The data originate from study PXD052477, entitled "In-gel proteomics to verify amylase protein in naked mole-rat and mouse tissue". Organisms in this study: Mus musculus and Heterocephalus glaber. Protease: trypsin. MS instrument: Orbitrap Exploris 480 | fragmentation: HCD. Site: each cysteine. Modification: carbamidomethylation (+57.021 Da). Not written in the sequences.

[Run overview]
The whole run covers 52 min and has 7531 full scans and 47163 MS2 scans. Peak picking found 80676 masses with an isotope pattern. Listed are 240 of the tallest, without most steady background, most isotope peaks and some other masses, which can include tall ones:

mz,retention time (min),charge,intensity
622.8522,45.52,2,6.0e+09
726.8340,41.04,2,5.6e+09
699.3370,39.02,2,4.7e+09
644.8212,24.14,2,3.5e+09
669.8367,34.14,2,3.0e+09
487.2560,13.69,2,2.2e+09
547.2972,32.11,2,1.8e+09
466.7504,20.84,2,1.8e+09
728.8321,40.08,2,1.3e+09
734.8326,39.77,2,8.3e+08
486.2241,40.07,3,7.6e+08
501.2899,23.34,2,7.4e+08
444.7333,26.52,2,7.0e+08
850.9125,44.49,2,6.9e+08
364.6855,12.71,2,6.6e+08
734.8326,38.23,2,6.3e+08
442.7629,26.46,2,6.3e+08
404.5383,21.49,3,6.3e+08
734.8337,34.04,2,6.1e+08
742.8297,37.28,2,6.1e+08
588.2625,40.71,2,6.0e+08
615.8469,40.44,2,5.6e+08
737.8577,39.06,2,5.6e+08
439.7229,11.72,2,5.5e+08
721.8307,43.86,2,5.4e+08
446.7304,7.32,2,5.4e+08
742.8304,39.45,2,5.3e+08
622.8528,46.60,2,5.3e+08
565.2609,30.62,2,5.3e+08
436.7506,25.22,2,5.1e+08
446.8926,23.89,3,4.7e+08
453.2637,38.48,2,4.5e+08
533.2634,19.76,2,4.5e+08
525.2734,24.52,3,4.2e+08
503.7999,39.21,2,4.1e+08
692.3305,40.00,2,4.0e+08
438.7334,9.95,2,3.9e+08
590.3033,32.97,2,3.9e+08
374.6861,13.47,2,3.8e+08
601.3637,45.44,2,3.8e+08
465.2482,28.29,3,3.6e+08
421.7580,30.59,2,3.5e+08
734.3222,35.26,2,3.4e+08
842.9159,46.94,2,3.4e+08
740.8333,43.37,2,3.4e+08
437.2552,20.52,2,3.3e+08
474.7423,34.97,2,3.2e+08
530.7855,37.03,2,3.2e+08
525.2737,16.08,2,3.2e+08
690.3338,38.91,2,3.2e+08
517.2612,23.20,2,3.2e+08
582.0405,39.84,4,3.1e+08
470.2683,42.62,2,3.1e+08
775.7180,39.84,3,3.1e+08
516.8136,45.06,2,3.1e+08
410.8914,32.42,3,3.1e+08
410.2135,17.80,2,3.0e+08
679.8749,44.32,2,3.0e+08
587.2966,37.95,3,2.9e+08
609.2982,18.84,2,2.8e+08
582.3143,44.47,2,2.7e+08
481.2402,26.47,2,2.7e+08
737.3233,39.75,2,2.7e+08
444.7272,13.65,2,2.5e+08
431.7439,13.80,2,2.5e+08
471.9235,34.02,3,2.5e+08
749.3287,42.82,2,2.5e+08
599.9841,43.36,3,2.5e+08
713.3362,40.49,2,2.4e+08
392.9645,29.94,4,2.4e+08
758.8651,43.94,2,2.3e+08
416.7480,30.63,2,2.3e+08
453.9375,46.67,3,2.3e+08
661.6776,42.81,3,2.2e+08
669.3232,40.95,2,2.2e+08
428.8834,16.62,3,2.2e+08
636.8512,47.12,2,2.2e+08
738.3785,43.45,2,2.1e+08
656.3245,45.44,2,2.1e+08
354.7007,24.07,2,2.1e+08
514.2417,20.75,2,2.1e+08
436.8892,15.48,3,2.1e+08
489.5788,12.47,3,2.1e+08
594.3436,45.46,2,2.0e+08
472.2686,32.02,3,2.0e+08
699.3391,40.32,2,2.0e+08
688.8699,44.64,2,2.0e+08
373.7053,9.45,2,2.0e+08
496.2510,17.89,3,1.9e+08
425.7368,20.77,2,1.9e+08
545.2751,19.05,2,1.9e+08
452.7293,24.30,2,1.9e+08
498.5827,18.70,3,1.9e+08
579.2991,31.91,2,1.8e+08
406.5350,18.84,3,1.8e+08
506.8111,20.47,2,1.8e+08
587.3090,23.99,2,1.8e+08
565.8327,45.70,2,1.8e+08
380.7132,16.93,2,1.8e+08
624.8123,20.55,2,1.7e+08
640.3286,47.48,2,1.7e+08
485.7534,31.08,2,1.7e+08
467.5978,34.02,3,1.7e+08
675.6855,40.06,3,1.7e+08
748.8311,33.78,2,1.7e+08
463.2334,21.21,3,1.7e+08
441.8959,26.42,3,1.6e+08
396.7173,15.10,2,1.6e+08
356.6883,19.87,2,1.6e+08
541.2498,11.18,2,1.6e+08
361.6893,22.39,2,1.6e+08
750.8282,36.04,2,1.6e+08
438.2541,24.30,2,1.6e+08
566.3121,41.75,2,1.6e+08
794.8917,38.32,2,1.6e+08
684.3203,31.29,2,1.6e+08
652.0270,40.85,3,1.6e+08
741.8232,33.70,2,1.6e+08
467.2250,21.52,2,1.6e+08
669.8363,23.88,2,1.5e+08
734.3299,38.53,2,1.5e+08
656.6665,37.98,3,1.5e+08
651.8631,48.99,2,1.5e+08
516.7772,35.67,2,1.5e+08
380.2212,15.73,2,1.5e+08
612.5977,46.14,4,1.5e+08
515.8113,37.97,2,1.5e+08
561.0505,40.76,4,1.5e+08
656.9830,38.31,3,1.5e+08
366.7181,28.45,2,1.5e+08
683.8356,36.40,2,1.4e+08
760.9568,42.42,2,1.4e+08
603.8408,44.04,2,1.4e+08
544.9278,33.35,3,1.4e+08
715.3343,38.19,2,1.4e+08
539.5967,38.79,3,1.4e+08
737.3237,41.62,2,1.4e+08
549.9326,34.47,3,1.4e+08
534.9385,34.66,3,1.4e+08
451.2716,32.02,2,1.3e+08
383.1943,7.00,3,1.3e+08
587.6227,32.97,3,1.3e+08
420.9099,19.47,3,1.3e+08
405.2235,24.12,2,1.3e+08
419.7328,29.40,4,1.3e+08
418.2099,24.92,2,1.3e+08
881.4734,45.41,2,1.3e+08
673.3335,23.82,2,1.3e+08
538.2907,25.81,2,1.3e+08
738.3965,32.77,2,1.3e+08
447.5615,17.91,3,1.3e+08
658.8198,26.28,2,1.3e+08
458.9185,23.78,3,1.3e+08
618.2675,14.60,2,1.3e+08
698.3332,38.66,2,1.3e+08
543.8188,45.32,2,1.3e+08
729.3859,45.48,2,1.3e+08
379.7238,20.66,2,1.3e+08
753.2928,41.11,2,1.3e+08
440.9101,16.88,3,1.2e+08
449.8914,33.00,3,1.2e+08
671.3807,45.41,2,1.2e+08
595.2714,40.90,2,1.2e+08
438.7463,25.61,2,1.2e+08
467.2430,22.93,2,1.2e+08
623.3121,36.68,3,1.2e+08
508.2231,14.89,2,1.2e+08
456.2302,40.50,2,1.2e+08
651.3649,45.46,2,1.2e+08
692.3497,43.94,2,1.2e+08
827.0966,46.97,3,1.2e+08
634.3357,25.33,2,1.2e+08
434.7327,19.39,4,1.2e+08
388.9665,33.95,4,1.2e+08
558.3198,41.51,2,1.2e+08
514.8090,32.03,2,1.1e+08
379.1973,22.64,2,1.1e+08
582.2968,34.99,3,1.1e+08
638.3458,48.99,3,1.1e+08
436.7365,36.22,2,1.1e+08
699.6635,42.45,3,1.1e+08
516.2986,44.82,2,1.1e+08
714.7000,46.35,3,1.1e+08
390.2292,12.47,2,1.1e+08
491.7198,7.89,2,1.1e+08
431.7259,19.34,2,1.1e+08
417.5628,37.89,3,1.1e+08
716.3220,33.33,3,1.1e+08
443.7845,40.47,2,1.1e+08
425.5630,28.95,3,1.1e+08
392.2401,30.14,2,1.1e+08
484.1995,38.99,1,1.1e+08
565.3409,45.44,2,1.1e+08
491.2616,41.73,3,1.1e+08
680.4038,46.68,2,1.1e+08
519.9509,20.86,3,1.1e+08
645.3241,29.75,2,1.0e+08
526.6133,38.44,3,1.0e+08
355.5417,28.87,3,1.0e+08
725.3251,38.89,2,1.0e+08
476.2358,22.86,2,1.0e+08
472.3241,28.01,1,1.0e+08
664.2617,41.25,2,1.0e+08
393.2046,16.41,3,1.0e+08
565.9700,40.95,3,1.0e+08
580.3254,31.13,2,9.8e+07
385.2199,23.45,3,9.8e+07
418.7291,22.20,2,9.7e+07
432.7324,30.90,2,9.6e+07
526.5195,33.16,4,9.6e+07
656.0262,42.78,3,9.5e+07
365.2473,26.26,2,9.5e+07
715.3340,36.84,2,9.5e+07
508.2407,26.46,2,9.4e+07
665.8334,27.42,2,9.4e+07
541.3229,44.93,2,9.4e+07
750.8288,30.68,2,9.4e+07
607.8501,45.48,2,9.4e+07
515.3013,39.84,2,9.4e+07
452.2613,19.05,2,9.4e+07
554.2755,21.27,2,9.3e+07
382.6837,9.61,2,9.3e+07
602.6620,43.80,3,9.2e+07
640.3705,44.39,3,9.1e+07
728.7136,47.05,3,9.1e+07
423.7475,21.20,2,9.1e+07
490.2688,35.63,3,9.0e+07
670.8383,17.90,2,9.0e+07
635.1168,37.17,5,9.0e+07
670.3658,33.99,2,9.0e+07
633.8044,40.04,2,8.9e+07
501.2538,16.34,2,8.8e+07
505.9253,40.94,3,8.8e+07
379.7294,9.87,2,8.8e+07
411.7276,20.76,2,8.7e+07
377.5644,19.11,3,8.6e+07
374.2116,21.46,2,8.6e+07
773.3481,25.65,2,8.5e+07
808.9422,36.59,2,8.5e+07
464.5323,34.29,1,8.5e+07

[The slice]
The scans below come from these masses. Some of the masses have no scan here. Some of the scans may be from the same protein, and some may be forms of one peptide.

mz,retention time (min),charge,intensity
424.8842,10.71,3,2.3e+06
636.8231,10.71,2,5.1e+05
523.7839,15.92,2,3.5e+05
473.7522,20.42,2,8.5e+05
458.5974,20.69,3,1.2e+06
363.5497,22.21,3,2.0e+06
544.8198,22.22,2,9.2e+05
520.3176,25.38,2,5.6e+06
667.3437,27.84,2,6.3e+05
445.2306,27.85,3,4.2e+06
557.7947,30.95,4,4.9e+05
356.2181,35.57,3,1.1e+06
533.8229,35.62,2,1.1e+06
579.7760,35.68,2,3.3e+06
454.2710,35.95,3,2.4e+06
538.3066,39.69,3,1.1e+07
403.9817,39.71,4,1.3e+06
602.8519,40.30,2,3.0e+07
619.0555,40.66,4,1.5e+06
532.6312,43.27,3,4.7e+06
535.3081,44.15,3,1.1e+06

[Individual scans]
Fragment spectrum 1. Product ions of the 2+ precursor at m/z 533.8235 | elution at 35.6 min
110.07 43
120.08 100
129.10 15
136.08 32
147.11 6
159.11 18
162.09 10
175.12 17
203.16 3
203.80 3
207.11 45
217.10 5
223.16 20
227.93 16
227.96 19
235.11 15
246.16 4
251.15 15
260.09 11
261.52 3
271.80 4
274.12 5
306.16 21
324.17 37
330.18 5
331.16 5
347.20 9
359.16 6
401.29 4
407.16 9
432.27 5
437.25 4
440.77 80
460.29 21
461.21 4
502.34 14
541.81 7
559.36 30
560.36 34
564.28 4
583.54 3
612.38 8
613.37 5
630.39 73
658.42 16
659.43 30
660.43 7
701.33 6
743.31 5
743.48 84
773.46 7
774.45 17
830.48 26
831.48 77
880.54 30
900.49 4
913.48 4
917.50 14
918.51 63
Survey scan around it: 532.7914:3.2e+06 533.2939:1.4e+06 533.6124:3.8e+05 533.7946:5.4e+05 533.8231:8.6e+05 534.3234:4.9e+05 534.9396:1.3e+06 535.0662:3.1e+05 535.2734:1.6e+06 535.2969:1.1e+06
Call: SVHIQTLLR, firm
Peak labels: 110.07 = H immonium; 159.11 = a2; 175.12 = y1; 306.16 = b3-H2O; 324.17 = b3; 401.29 = y3; 437.25 = b4; 440.77 = y7^2; 502.34 = y4; 612.38 = y5-H2O; 613.37 = y5-NH3; 630.39 = y5; 743.48 = y6; 880.54 = y7
Looks chimeric with: FSGDVVLTAR, 2+, precursor 532.79. Ions: 235.11 = b2; 246.16 = y2; 347.20 = y3; 407.16 = b4; 460.29 = y4; 559.36 = y5; 658.42 = y6; 773.46 = y7; 830.48 = y8; 917.50 = y9

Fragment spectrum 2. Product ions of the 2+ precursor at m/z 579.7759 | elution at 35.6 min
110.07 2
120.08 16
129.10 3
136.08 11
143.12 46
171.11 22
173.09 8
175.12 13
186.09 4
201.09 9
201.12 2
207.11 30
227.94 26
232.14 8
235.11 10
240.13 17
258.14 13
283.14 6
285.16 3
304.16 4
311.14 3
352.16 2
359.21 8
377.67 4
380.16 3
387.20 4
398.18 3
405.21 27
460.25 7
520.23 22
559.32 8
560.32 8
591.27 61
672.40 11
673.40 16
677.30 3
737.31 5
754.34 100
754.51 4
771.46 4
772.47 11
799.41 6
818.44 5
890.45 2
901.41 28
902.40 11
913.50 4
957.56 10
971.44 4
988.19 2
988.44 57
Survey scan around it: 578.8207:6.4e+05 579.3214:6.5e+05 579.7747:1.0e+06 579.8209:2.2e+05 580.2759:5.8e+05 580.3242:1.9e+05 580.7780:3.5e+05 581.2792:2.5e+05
Call: GLSFYADTER, firm
Peak labels: 120.08 = F immonium; 136.08 = Y immonium; 143.12 = a2; 171.11 = b2; 175.12 = y1; 201.12 = internal LS; 207.11 = internal SF-CO; 235.11 = internal SF; 240.13 = b3-H2O; 258.14 = b3; 283.14 = internal FY-CO; 304.16 = y2; 311.14 = internal FY; 377.67 = y6^2; 387.20 = b4-H2O; 405.21 = b4; 520.23 = y4; 591.27 = y5; 737.31 = y6-NH3; 754.34 = b7; 901.41 = y7; 988.44 = y8

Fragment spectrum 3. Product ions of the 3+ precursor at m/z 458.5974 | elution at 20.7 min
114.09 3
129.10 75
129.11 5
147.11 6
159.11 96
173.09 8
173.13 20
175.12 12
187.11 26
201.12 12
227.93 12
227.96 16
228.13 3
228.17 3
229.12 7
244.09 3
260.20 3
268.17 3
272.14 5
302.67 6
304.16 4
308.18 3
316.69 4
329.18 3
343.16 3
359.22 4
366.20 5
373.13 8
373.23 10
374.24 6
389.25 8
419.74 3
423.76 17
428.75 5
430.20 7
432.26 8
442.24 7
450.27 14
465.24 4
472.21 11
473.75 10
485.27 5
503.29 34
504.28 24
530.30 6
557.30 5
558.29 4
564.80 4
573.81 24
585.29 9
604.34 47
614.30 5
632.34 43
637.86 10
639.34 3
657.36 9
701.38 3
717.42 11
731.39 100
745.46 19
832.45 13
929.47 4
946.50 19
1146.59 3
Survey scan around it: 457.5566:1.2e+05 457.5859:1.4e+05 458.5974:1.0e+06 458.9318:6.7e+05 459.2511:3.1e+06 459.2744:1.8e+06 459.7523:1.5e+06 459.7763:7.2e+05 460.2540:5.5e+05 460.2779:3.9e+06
Call: VKSLNDITAKER, firm
Peak labels: 129.11 = R immonium; 175.12 = y1; 228.17 = b2; 302.67 = y5^2; 304.16 = y2; 329.18 = b6^2; 343.16 = internal LND; 359.22 = y6^2; 430.20 = internal SLND; 432.26 = y3; 465.24 = y8-NH3^2; 473.75 = y8^2; 503.29 = y4; 530.30 = y9^2; 564.80 = y10-H2O^2; 573.81 = y10^2; 604.34 = y5; 637.86 = y11^2; 639.34 = b6-H2O; 657.36 = b6; 717.42 = y6; 832.45 = y7; 929.47 = y8-NH3; 946.50 = y8

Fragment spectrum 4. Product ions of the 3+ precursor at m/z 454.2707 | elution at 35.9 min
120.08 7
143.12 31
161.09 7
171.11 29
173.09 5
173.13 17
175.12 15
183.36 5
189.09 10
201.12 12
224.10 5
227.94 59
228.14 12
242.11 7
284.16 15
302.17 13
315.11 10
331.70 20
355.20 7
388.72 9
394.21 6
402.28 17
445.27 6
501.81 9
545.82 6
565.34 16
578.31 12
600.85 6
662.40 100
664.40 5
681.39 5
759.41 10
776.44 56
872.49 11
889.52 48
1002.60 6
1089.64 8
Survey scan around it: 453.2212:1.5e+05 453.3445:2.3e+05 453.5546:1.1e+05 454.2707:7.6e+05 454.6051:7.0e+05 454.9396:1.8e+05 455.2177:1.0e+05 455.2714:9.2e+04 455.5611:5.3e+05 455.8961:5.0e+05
Call: VATSILNPYVKR, firm
Peak labels: 143.12 = a2; 161.09 = internal TS-CO; 171.11 = b2; 173.09 = internal AT; 173.13 = internal SI-CO; 175.12 = y1; 189.09 = internal TS; 201.12 = internal SI; 228.14 = internal LN; 284.16 = internal TSI-H2O; 302.17 = internal TSI; 331.70 = y5^2; 388.72 = y6^2; 402.28 = y3; 445.27 = y7^2; 501.81 = y8^2; 565.34 = y4; 662.40 = y5; 681.39 = b7-H2O; 759.41 = y6-NH3; 776.44 = y6; 872.49 = y7-NH3; 889.52 = y7; 1002.60 = y8; 1089.64 = y9

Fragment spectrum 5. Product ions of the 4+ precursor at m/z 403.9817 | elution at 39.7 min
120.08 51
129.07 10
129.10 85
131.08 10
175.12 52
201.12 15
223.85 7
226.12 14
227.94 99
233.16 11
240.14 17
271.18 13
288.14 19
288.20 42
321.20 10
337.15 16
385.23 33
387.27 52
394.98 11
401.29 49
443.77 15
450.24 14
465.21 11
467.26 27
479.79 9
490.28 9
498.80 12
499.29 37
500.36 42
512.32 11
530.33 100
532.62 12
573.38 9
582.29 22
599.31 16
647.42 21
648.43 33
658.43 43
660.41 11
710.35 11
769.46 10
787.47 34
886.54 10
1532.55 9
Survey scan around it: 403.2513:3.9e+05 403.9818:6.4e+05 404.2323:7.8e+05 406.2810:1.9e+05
Call: QNKLDQVEKELLR, firm
Peak labels: 175.12 = y1; 271.18 = y2-NH3; 288.20 = y2; 321.20 = y5-NH3^2; 385.23 = y6-H2O^2; 401.29 = y3; 443.77 = y7^2; 467.26 = b4-NH3; 498.80 = y8-H2O^2; 499.29 = y8-NH3^2; 512.32 = y4-H2O; 530.33 = y4; 582.29 = b5-NH3; 599.31 = b5; 658.43 = y5; 710.35 = b6-NH3; 769.46 = y6-H2O; 787.47 = y6; 886.54 = y7

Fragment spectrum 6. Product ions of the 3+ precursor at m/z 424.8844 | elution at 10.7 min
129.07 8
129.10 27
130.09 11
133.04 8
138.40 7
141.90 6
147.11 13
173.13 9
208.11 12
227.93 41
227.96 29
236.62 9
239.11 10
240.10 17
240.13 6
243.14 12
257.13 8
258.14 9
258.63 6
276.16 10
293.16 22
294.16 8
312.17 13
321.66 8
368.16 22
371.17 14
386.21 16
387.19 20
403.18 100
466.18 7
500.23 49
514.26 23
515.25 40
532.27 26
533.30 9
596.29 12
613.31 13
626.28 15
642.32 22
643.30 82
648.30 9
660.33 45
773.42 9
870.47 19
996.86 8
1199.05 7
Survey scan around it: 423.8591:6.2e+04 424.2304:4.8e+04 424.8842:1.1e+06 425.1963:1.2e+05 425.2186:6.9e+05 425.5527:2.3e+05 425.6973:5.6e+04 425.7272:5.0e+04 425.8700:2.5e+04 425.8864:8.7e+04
Call: NKCPLQQQEK, firm
Peak labels: 129.10 = y1-H2O; 130.09 = y1-NH3; 133.04 = C(cam) immonium; 147.11 = y1; 243.14 = b2; 257.13 = internal QQ; 258.14 = y2-H2O; 276.16 = y2; 321.66 = y5-H2O^2; 371.17 = internal CPL; 386.21 = y3-H2O; 387.19 = y3-NH3; 403.18 = b3; 500.23 = b4; 514.26 = y4-H2O; 515.25 = y4-NH3; 532.27 = y4; 596.29 = b5-NH3; 613.31 = b5; 642.32 = y5-H2O; 643.30 = y5-NH3; 660.33 = y5; 773.42 = y6; 870.47 = y7

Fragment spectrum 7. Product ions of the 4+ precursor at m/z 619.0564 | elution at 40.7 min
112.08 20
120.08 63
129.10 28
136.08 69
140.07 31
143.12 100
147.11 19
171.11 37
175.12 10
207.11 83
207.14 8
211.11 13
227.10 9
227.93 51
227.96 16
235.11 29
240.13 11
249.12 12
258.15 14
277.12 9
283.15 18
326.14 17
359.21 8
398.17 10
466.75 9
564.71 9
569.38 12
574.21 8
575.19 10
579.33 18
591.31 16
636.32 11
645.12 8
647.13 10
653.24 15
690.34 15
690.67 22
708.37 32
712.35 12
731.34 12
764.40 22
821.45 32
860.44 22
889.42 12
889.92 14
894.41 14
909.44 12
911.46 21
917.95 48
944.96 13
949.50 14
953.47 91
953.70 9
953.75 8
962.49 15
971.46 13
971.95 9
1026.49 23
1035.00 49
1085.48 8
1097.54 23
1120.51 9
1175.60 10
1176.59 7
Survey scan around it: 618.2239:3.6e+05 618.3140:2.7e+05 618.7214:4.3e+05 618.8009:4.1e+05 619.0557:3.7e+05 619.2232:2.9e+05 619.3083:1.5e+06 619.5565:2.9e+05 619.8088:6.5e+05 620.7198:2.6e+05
Compared with scan 2, this peptide measures about 1314.66 Da heavier. The peaks in common include that scan's b2 and b3. Shifted by that mass, divided by the ion's charge: that scan's y6^2 to 1035.00 (y17^2 here).
Call: GLSFYADTERASPEQLEEFRK, firm
Peak labels: 120.08 = F immonium; 129.10 = y1-H2O; 136.08 = Y immonium; 143.12 = a2; 147.11 = y1; 171.11 = b2; 207.11 = internal SF-CO; 227.10 = internal PE; 235.11 = internal SF; 240.13 = b3-H2O; 249.12 = internal EF-CO; 258.15 = b3; 277.12 = internal EF; 398.17 = internal SFY; 466.75 = y7-NH3^2; 579.33 = y4; 690.34 = y17^3; 690.67 = y17^3+i; 708.37 = y5; 821.45 = y6; 860.44 = y14^2; 909.44 = y15-NH3^2; 917.95 = y15^2; 944.96 = y16-NH3^2; 949.50 = y7; 953.47 = y16^2; 1026.49 = y17-NH3^2; 1035.00 = y17^2; 1175.60 = y9

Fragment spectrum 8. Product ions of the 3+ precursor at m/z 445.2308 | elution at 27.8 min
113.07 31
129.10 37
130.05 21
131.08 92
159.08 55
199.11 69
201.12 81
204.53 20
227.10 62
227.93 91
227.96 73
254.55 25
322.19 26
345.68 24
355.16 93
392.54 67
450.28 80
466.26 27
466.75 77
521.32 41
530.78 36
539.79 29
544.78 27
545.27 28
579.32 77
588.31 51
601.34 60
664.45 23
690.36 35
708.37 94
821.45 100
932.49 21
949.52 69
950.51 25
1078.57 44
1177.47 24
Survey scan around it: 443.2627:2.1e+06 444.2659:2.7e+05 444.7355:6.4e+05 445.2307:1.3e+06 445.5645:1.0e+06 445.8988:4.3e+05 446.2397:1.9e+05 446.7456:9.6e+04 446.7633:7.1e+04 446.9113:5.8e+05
Compared with scan 7, this peptide measures about 1139.53 Da lighter. Recurring here: that scan's y4, y5, y6 and y7.
Call: ASPEQLEEFRK, firm
Peak labels: 129.10 = y1-H2O; 131.08 = a2; 159.08 = b2; 199.11 = internal PE-CO; 227.10 = internal PE; 345.68 = y5-H2O^2; 355.16 = internal PEQ; 392.54 = y9^3; 450.28 = y3; 466.26 = y7-H2O^2; 466.75 = y7-NH3^2; 530.78 = y8-H2O^2; 539.79 = y8^2; 579.32 = y4; 588.31 = y9^2; 690.36 = y5-H2O; 708.37 = y5; 821.45 = y6; 932.49 = y7-NH3; 949.52 = y7; 1078.57 = y8

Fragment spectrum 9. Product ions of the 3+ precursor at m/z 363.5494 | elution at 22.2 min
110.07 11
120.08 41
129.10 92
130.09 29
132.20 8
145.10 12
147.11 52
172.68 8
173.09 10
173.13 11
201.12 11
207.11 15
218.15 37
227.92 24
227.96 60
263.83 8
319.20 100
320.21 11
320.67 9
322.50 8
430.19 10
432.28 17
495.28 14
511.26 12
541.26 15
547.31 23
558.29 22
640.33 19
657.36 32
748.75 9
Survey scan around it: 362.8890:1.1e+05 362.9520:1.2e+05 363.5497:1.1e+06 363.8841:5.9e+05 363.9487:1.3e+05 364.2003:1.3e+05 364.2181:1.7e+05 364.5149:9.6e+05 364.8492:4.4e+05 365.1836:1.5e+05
Compared with scan 3, the neutral mass is about 285.14 Da lighter. Recurring here: scan 3's b6. Shifted by that mass: that scan's y3 to 147.11 (y1 here), y4 to 218.15 (y2 here), y5 to 319.20 (y3 here), y6 to 432.28 (y4 here), y7 to 547.31 (y5 here).
Call: VKSLNDITAK, firm
Peak labels: 129.10 = y1-H2O; 130.09 = y1-NH3; 145.10 = internal TA-CO; 147.11 = y1; 173.09 = internal TA; 201.12 = y2-NH3; 218.15 = y2; 319.20 = y3; 320.67 = b6-NH3^2; 430.19 = internal SLND; 432.28 = y4; 495.28 = y9^2; 547.31 = y5; 640.33 = b6-NH3; 657.36 = b6

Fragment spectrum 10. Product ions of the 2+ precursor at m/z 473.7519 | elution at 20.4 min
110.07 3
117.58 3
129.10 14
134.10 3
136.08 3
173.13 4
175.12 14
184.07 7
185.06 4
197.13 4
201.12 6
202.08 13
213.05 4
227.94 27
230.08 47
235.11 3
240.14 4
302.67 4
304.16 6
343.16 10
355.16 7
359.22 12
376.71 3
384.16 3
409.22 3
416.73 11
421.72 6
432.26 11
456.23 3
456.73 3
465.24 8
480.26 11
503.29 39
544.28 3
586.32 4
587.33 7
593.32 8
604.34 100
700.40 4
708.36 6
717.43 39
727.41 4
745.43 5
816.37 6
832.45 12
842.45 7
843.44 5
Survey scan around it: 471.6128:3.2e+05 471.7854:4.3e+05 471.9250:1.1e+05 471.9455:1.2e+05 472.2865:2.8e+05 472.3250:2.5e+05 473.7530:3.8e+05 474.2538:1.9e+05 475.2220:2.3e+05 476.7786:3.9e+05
Against scan 3, this peptide measures about 427.28 Da lighter. Shared peaks include scan 3's y2, y3, y4, y5, y5^2, y6, y6^2 and y7. Shifted by that mass: that scan's b6 to 230.08 (b2 here).
Call: NDITAKER, firm
Peak labels: 175.12 = y1; 202.08 = a2; 213.05 = b2-NH3; 230.08 = b2; 302.67 = y5^2; 304.16 = y2; 343.16 = b3; 359.22 = y6^2; 416.73 = y7^2; 432.26 = y3; 465.24 = parent-NH3^2; 503.29 = y4; 604.34 = y5; 700.40 = y6-NH3; 717.43 = y6; 832.45 = y7

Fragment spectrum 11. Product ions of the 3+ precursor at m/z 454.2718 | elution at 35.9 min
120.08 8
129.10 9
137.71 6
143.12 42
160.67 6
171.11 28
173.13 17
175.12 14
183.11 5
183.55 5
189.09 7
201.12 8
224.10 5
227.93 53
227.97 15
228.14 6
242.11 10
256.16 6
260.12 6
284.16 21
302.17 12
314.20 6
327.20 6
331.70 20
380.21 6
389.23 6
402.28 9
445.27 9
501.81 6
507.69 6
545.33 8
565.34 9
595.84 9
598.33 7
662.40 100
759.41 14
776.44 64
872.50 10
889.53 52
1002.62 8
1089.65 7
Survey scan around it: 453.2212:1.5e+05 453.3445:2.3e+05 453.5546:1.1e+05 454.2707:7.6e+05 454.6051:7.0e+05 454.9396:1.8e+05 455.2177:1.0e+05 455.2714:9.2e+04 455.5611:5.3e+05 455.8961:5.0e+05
The same precursor as scan 4 and at about the same time. Shared peaks include scan 4's y5, y5^2, y6, y7, y7^2, y8, y8^2 and y9.
Call: VATSILNPYVKR, firm
Peak labels: 143.12 = a2; 171.11 = b2; 173.13 = internal SI-CO; 175.12 = y1; 183.11 = internal SI-H2O; 189.09 = internal TS; 201.12 = internal SI; 228.14 = internal LN; 242.11 = internal ATS-H2O; 260.12 = internal ATS; 284.16 = internal TSI-H2O; 302.17 = internal TSI; 331.70 = y5^2; 380.21 = y6-NH3^2; 402.28 = y3; 445.27 = y7^2; 501.81 = y8^2; 545.33 = y9^2; 565.34 = y4; 595.84 = y10^2; 662.40 = y5; 759.41 = y6-NH3; 776.44 = y6; 872.50 = y7-NH3; 889.53 = y7; 1002.62 = y8; 1089.65 = y9

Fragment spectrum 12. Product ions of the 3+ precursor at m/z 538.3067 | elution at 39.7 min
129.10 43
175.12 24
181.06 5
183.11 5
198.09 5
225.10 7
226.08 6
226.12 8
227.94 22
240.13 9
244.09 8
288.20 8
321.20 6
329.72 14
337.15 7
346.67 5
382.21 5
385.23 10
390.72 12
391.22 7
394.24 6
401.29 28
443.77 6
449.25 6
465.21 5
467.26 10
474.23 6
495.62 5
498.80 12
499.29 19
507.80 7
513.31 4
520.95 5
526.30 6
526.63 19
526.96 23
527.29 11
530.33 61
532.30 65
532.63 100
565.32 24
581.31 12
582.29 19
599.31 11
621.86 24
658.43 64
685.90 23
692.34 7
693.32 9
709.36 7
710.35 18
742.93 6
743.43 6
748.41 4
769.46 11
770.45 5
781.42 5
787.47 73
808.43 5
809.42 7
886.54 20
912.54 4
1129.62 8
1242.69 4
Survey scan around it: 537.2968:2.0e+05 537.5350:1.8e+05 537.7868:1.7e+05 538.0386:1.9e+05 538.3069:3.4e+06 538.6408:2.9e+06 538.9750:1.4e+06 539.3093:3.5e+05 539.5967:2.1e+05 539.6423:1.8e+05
Same neutral mass as scan 5, in a different charge state and at about the same time. Recurring here: that scan's y1, y2, y3, y4, y5, y6, y7 and y7^2.
Call: QNKLDQVEKELLR, firm
Peak labels: 175.12 = y1; 225.10 = b2-H2O; 226.08 = b2-NH3; 244.09 = internal DQ; 288.20 = y2; 321.20 = y5-NH3^2; 329.72 = y5^2; 385.23 = y6-H2O^2; 394.24 = y6^2; 401.29 = y3; 443.77 = y7^2; 467.26 = b4-NH3; 495.62 = y12^3; 498.80 = y8-H2O^2; 499.29 = y8-NH3^2; 507.80 = y8^2; 513.31 = y4-NH3; 530.33 = y4; 532.30 = parent-H2O^3; 532.63 = parent-NH3^3; 565.32 = y9^2; 581.31 = b5-H2O; 582.29 = b5-NH3; 599.31 = b5; 621.86 = y10^2; 658.43 = y5; 685.90 = y11^2; 709.36 = b6-H2O; 710.35 = b6-NH3; 742.93 = y12^2; 743.43 = y12^2+i; 769.46 = y6-H2O; 770.45 = y6-NH3; 787.47 = y6; 808.43 = b7-H2O; 809.42 = b7-NH3; 886.54 = y7; 1129.62 = y9

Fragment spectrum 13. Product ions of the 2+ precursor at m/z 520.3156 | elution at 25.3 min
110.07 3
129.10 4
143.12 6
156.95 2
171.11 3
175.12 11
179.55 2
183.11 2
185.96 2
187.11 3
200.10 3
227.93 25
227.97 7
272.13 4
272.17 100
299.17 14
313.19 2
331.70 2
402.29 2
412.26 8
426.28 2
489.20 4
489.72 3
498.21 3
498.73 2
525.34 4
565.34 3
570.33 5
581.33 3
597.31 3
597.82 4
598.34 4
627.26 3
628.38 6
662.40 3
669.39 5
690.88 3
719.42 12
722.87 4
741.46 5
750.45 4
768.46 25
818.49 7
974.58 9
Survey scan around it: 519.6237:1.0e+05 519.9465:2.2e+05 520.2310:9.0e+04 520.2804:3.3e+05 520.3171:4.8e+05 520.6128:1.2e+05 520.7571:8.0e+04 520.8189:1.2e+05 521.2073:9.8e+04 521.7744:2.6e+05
Call: VAQLLKDPR, firm
Peak labels: 143.12 = a2; 171.11 = b2; 175.12 = y1; 200.10 = internal AQ; 272.17 = y2; 299.17 = b3; 313.19 = internal AQL; 412.26 = b4; 525.34 = b5; 628.38 = y5; 741.46 = y6; 750.45 = b7-H2O; 768.46 = b7
Looks chimeric with: IDAM(ox)HGVVGPYVRK, 3+, precursor 519.95. Ions: 662.40 = y5; 719.42 = y6; 818.49 = y7; 974.58 = y9

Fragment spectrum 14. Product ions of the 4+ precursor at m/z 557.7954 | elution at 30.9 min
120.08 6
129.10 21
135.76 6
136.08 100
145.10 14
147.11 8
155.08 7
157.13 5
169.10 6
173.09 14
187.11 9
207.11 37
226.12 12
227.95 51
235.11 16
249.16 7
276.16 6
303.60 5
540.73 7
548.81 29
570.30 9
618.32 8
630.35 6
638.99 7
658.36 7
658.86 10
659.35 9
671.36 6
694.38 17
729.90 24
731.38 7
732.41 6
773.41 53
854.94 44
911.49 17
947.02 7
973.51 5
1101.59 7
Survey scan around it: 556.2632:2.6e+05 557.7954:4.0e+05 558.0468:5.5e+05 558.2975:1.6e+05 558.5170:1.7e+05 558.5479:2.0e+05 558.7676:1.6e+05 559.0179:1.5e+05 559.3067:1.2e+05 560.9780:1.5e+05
Call: YATALYSAASKQNKLDQVEK, firm
Peak labels: 129.10 = y1-H2O; 136.08 = Y immonium; 145.10 = internal AT-CO; 147.11 = y1; 155.08 = internal AT-H2O; 173.09 = internal AT; 207.11 = a2; 235.11 = b2; 276.16 = y2; 570.30 = y15^3; 618.32 = y5; 658.86 = y11^2; 694.38 = y12^2; 729.90 = y13^2; 731.38 = y6; 773.41 = y14^2; 854.94 = y15^2; 911.49 = y16^2; 947.02 = y17^2; 973.51 = y8; 1101.59 = y9

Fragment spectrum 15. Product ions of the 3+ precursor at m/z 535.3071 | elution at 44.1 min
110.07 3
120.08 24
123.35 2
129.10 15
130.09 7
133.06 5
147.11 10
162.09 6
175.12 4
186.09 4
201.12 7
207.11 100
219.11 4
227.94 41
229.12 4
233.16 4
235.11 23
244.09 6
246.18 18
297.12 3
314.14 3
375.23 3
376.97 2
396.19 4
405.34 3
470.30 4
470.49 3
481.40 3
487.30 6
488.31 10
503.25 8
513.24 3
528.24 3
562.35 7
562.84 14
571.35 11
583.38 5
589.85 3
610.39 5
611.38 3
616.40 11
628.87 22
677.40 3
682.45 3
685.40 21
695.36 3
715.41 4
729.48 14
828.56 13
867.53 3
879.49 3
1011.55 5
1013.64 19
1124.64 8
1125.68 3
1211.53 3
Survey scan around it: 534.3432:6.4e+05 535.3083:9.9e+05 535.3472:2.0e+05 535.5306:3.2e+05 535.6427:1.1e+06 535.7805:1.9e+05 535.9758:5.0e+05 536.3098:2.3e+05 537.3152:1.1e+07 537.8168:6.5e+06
Call: SFLDQGQVLKLEVK, firm
Peak labels: 120.08 = F immonium; 129.10 = y1-H2O; 130.09 = y1-NH3; 147.11 = y1; 186.09 = internal QG; 201.12 = internal LD-CO; 207.11 = a2; 229.12 = internal LD; 235.11 = b2; 244.09 = internal DQ; 246.18 = y2; 314.14 = internal QGQ; 375.23 = y3; 470.30 = y4-H2O; 488.31 = y4; 562.35 = y10-H2O^2; 562.84 = y10-NH3^2; 571.35 = y10^2; 616.40 = y5; 628.87 = y11^2; 685.40 = y12^2; 729.48 = y6; 828.56 = y7; 1013.64 = y9

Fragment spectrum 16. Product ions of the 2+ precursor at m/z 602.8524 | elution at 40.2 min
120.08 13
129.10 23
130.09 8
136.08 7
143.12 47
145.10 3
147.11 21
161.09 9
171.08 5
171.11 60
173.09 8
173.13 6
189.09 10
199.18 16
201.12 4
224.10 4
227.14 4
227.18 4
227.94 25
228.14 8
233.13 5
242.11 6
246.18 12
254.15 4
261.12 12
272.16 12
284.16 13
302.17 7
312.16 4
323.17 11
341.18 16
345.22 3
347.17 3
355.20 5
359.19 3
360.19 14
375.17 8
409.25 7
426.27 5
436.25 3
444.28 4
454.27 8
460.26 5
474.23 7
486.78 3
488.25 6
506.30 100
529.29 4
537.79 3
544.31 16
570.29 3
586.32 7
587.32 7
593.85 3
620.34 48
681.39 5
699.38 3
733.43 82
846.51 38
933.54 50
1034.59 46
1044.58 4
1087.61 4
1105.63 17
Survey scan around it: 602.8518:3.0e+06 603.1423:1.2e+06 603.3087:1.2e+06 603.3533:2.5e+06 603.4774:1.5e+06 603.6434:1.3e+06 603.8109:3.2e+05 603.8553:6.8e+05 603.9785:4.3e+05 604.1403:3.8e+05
Relative to scan 4, this peptide measures about 156.10 Da lighter. The peaks in common include scan 4's b2. Moved by the same mass: scan 4's y3 to 246.18 (y2 here), y4 to 409.25 (y3 here), y5 to 506.30 (y4 here), y6 to 620.34 (y5 here), y7 to 733.43 (y6 here).
Call: VATSILNPYVK, firm
Peak labels: 129.10 = y1-H2O; 130.09 = y1-NH3; 136.08 = Y immonium; 143.12 = a2; 145.10 = internal AT-CO; 147.11 = y1; 161.09 = internal TS-CO; 171.08 = internal TS-H2O; 171.11 = b2; 173.09 = internal AT; 173.13 = internal SI-CO; 189.09 = internal TS; 199.18 = internal IL-CO; 201.12 = internal SI; 227.18 = internal IL; 228.14 = internal LN; 233.13 = internal PY-CO; 246.18 = y2; 254.15 = b3-H2O; 261.12 = internal PY; 272.16 = b3; 284.16 = internal TSI-H2O; 302.17 = internal TSI; 341.18 = b4-H2O; 359.19 = b4; 360.19 = internal PYV; 375.17 = internal NPY; 409.25 = y3; 454.27 = b5-H2O; 474.23 = internal NPYV; 488.25 = internal LNPY; 506.30 = y4; 544.31 = y10-H2O^2; 593.85 = parent-H2O^2; 620.34 = y5; 681.39 = b7-H2O; 733.43 = y6; 846.51 = y7; 933.54 = y8; 1034.59 = y9; 1087.61 = y10-H2O; 1105.63 = y10

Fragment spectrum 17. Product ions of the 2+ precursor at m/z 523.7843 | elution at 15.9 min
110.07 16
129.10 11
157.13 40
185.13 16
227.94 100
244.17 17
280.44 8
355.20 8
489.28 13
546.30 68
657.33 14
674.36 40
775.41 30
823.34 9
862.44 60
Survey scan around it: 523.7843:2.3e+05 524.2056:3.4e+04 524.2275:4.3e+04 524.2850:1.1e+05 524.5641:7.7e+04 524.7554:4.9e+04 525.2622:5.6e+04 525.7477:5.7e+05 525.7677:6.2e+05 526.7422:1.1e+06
Call: ALSTQGGSVAR, firm
Peak labels: 157.13 = a2; 185.13 = b2; 244.17 = a3; 355.20 = b4-H2O; 489.28 = y5; 546.30 = y6; 657.33 = y7-NH3; 674.36 = y7; 775.41 = y8; 862.44 = y9

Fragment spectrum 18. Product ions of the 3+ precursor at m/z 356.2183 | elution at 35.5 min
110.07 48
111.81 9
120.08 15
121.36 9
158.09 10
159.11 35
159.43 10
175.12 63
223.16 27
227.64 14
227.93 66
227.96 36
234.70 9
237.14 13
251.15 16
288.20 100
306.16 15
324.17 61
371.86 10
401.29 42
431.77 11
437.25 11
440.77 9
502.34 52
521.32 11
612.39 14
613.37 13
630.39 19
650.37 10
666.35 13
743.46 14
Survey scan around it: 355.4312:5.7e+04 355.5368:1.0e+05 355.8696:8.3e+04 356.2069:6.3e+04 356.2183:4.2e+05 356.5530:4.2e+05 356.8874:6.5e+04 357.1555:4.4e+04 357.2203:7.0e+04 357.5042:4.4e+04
The same neutral mass as scan 1, at another charge and at about the same time. Recurring here: scan 1's b3, b4, y1, y3, y4, y5 and y7^2.
Call: SVHIQTLLR, firm
Peak labels: 110.07 = H immonium; 158.09 = y1-NH3; 159.11 = a2; 175.12 = y1; 223.16 = internal HI-CO; 237.14 = internal VH; 251.15 = internal HI; 288.20 = y2; 306.16 = b3-H2O; 324.17 = b3; 401.29 = y3; 431.77 = y7-H2O^2; 437.25 = b4; 440.77 = y7^2; 502.34 = y4; 612.39 = y5-H2O; 613.37 = y5-NH3; 630.39 = y5; 666.35 = b6

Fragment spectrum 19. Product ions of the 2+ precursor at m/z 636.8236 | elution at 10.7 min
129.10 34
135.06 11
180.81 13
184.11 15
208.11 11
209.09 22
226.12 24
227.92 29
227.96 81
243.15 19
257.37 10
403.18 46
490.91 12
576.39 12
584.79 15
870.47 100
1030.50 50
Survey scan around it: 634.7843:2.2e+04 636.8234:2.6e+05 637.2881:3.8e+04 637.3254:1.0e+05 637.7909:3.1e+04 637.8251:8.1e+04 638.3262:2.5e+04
Same neutral mass as scan 6, at another charge and at about the same time. Recurring here: that scan's b2, b3 and y7.
Call: NKCPLQQQEK, tentative
Peak labels: 129.10 = y1-H2O; 226.12 = b2-NH3; 243.15 = b2; 403.18 = b3; 870.47 = y7; 1030.50 = y8

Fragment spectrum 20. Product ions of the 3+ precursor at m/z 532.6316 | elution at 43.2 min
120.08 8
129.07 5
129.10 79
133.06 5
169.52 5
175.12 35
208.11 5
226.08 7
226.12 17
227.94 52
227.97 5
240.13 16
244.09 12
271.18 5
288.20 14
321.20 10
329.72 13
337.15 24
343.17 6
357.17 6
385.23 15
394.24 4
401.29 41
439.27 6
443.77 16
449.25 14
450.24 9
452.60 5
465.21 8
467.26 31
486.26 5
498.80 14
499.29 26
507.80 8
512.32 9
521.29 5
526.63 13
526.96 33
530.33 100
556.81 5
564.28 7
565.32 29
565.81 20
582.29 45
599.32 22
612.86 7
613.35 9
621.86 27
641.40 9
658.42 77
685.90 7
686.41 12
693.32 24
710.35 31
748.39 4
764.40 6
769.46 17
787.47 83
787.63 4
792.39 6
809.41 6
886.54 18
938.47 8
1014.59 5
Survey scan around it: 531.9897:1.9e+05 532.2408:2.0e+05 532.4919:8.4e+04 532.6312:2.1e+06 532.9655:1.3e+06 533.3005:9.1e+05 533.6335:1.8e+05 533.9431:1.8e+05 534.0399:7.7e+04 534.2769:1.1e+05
Against scan 5, the neutral mass is about 17.02 Da lighter. Recurring here: scan 5's y1, y2, y3, y4, y5, y6, y7 and y7^2. Shifted by that mass: scan 5's b5 to 582.29.
Call: (pyro)-QNKLDQVEKELLR, firm
Peak labels: 175.12 = y1; 226.08 = b2; 244.09 = internal DQ; 271.18 = y2-NH3; 288.20 = y2; 321.20 = y5-NH3^2; 329.72 = y5^2; 337.15 = b3-NH3; 385.23 = y6-H2O^2; 394.24 = y6^2; 401.29 = y3; 443.77 = y7^2; 449.25 = b4-H2O; 450.24 = b4-NH3; 467.26 = b4; 486.26 = internal VEKE; 498.80 = y8-H2O^2; 499.29 = y8-NH3^2; 507.80 = y8^2; 512.32 = y4-H2O; 526.63 = parent-H2O^3; 526.96 = parent-NH3^3; 530.33 = y4; 556.81 = y9-NH3^2; 564.28 = b5-H2O; 565.32 = y9^2; 582.29 = b5; 612.86 = y10-H2O^2; 613.35 = y10-NH3^2; 621.86 = y10^2; 641.40 = y5-NH3; 658.42 = y5; 685.90 = y11^2; 693.32 = b6-NH3; 710.35 = b6; 769.46 = y6-H2O; 787.47 = y6; 792.39 = b7-NH3; 809.41 = b7; 886.54 = y7; 938.47 = b8; 1014.59 = y8

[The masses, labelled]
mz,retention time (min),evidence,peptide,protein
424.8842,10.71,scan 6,NKCPLQQQEK,Alpha-1-acid glycoprotein 1 (A0AAX6QW93)
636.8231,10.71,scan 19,NKCPLQQQEK (uncertain),"Alpha-1-acid glycoprotein 1 (A0AAX6QW93), if the peptide is right"
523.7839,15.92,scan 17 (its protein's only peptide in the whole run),ALSTQGGSVAR,Asialoglycoprotein receptor 1 (G5B5A0) (rests on one peptide)
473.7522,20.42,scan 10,NDITAKER,ATP5O
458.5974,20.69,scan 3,VKSLNDITAKER,ATP5O
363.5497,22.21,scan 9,VKSLNDITAK,ATP5O
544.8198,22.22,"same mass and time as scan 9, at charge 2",VKSLNDITAK,ATP5O
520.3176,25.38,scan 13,VAQLLKDPR,ATP5O
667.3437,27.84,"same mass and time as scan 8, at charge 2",ASPEQLEEFRK,Alpha-1-acid glycoprotein 1 (A0AAX6QW93)
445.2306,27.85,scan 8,ASPEQLEEFRK,Alpha-1-acid glycoprotein 1 (A0AAX6QW93)
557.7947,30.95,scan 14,YATALYSAASKQNKLDQVEK,ATP5O
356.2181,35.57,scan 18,SVHIQTLLR,TMED5
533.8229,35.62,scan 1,SVHIQTLLR,TMED5
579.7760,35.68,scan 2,GLSFYADTER,Alpha-1-acid glycoprotein 1 (A0AAX6QW93)
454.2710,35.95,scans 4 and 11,VATSILNPYVKR,ATP5O
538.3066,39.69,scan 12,QNKLDQVEKELLR,ATP5O
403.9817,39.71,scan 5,QNKLDQVEKELLR,ATP5O
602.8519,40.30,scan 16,VATSILNPYVK,ATP5O
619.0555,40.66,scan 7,GLSFYADTERASPEQLEEFRK,Alpha-1-acid glycoprotein 1 (A0AAX6QW93)
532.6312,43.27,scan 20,(pyro)-QNKLDQVEKELLR,ATP5O
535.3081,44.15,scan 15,SFLDQGQVLKLEVK,ATP5O

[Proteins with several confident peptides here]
- Scans 2, 6, 7 and 8: 4 peptides of Alpha-1-acid glycoprotein 1 (LOC101726398, A0AAX6QW93, Heterocephalus glaber). These scans cover residues 141-161 and 181-190 of its 197 residues. Scan 19 may belong here too.
- Scans 3, 4, 5, 9, 10, 11, 12, 13, 14, 15, 16 and 20: 9 peptides of ATP synthase peripheral stalk subunit OSCP, mitochondrial (ATP5O, A0A0P6JFJ8, Heterocephalus glaber). These scans cover residues 41-85, 89-100 and 163-176 of its 213 residues.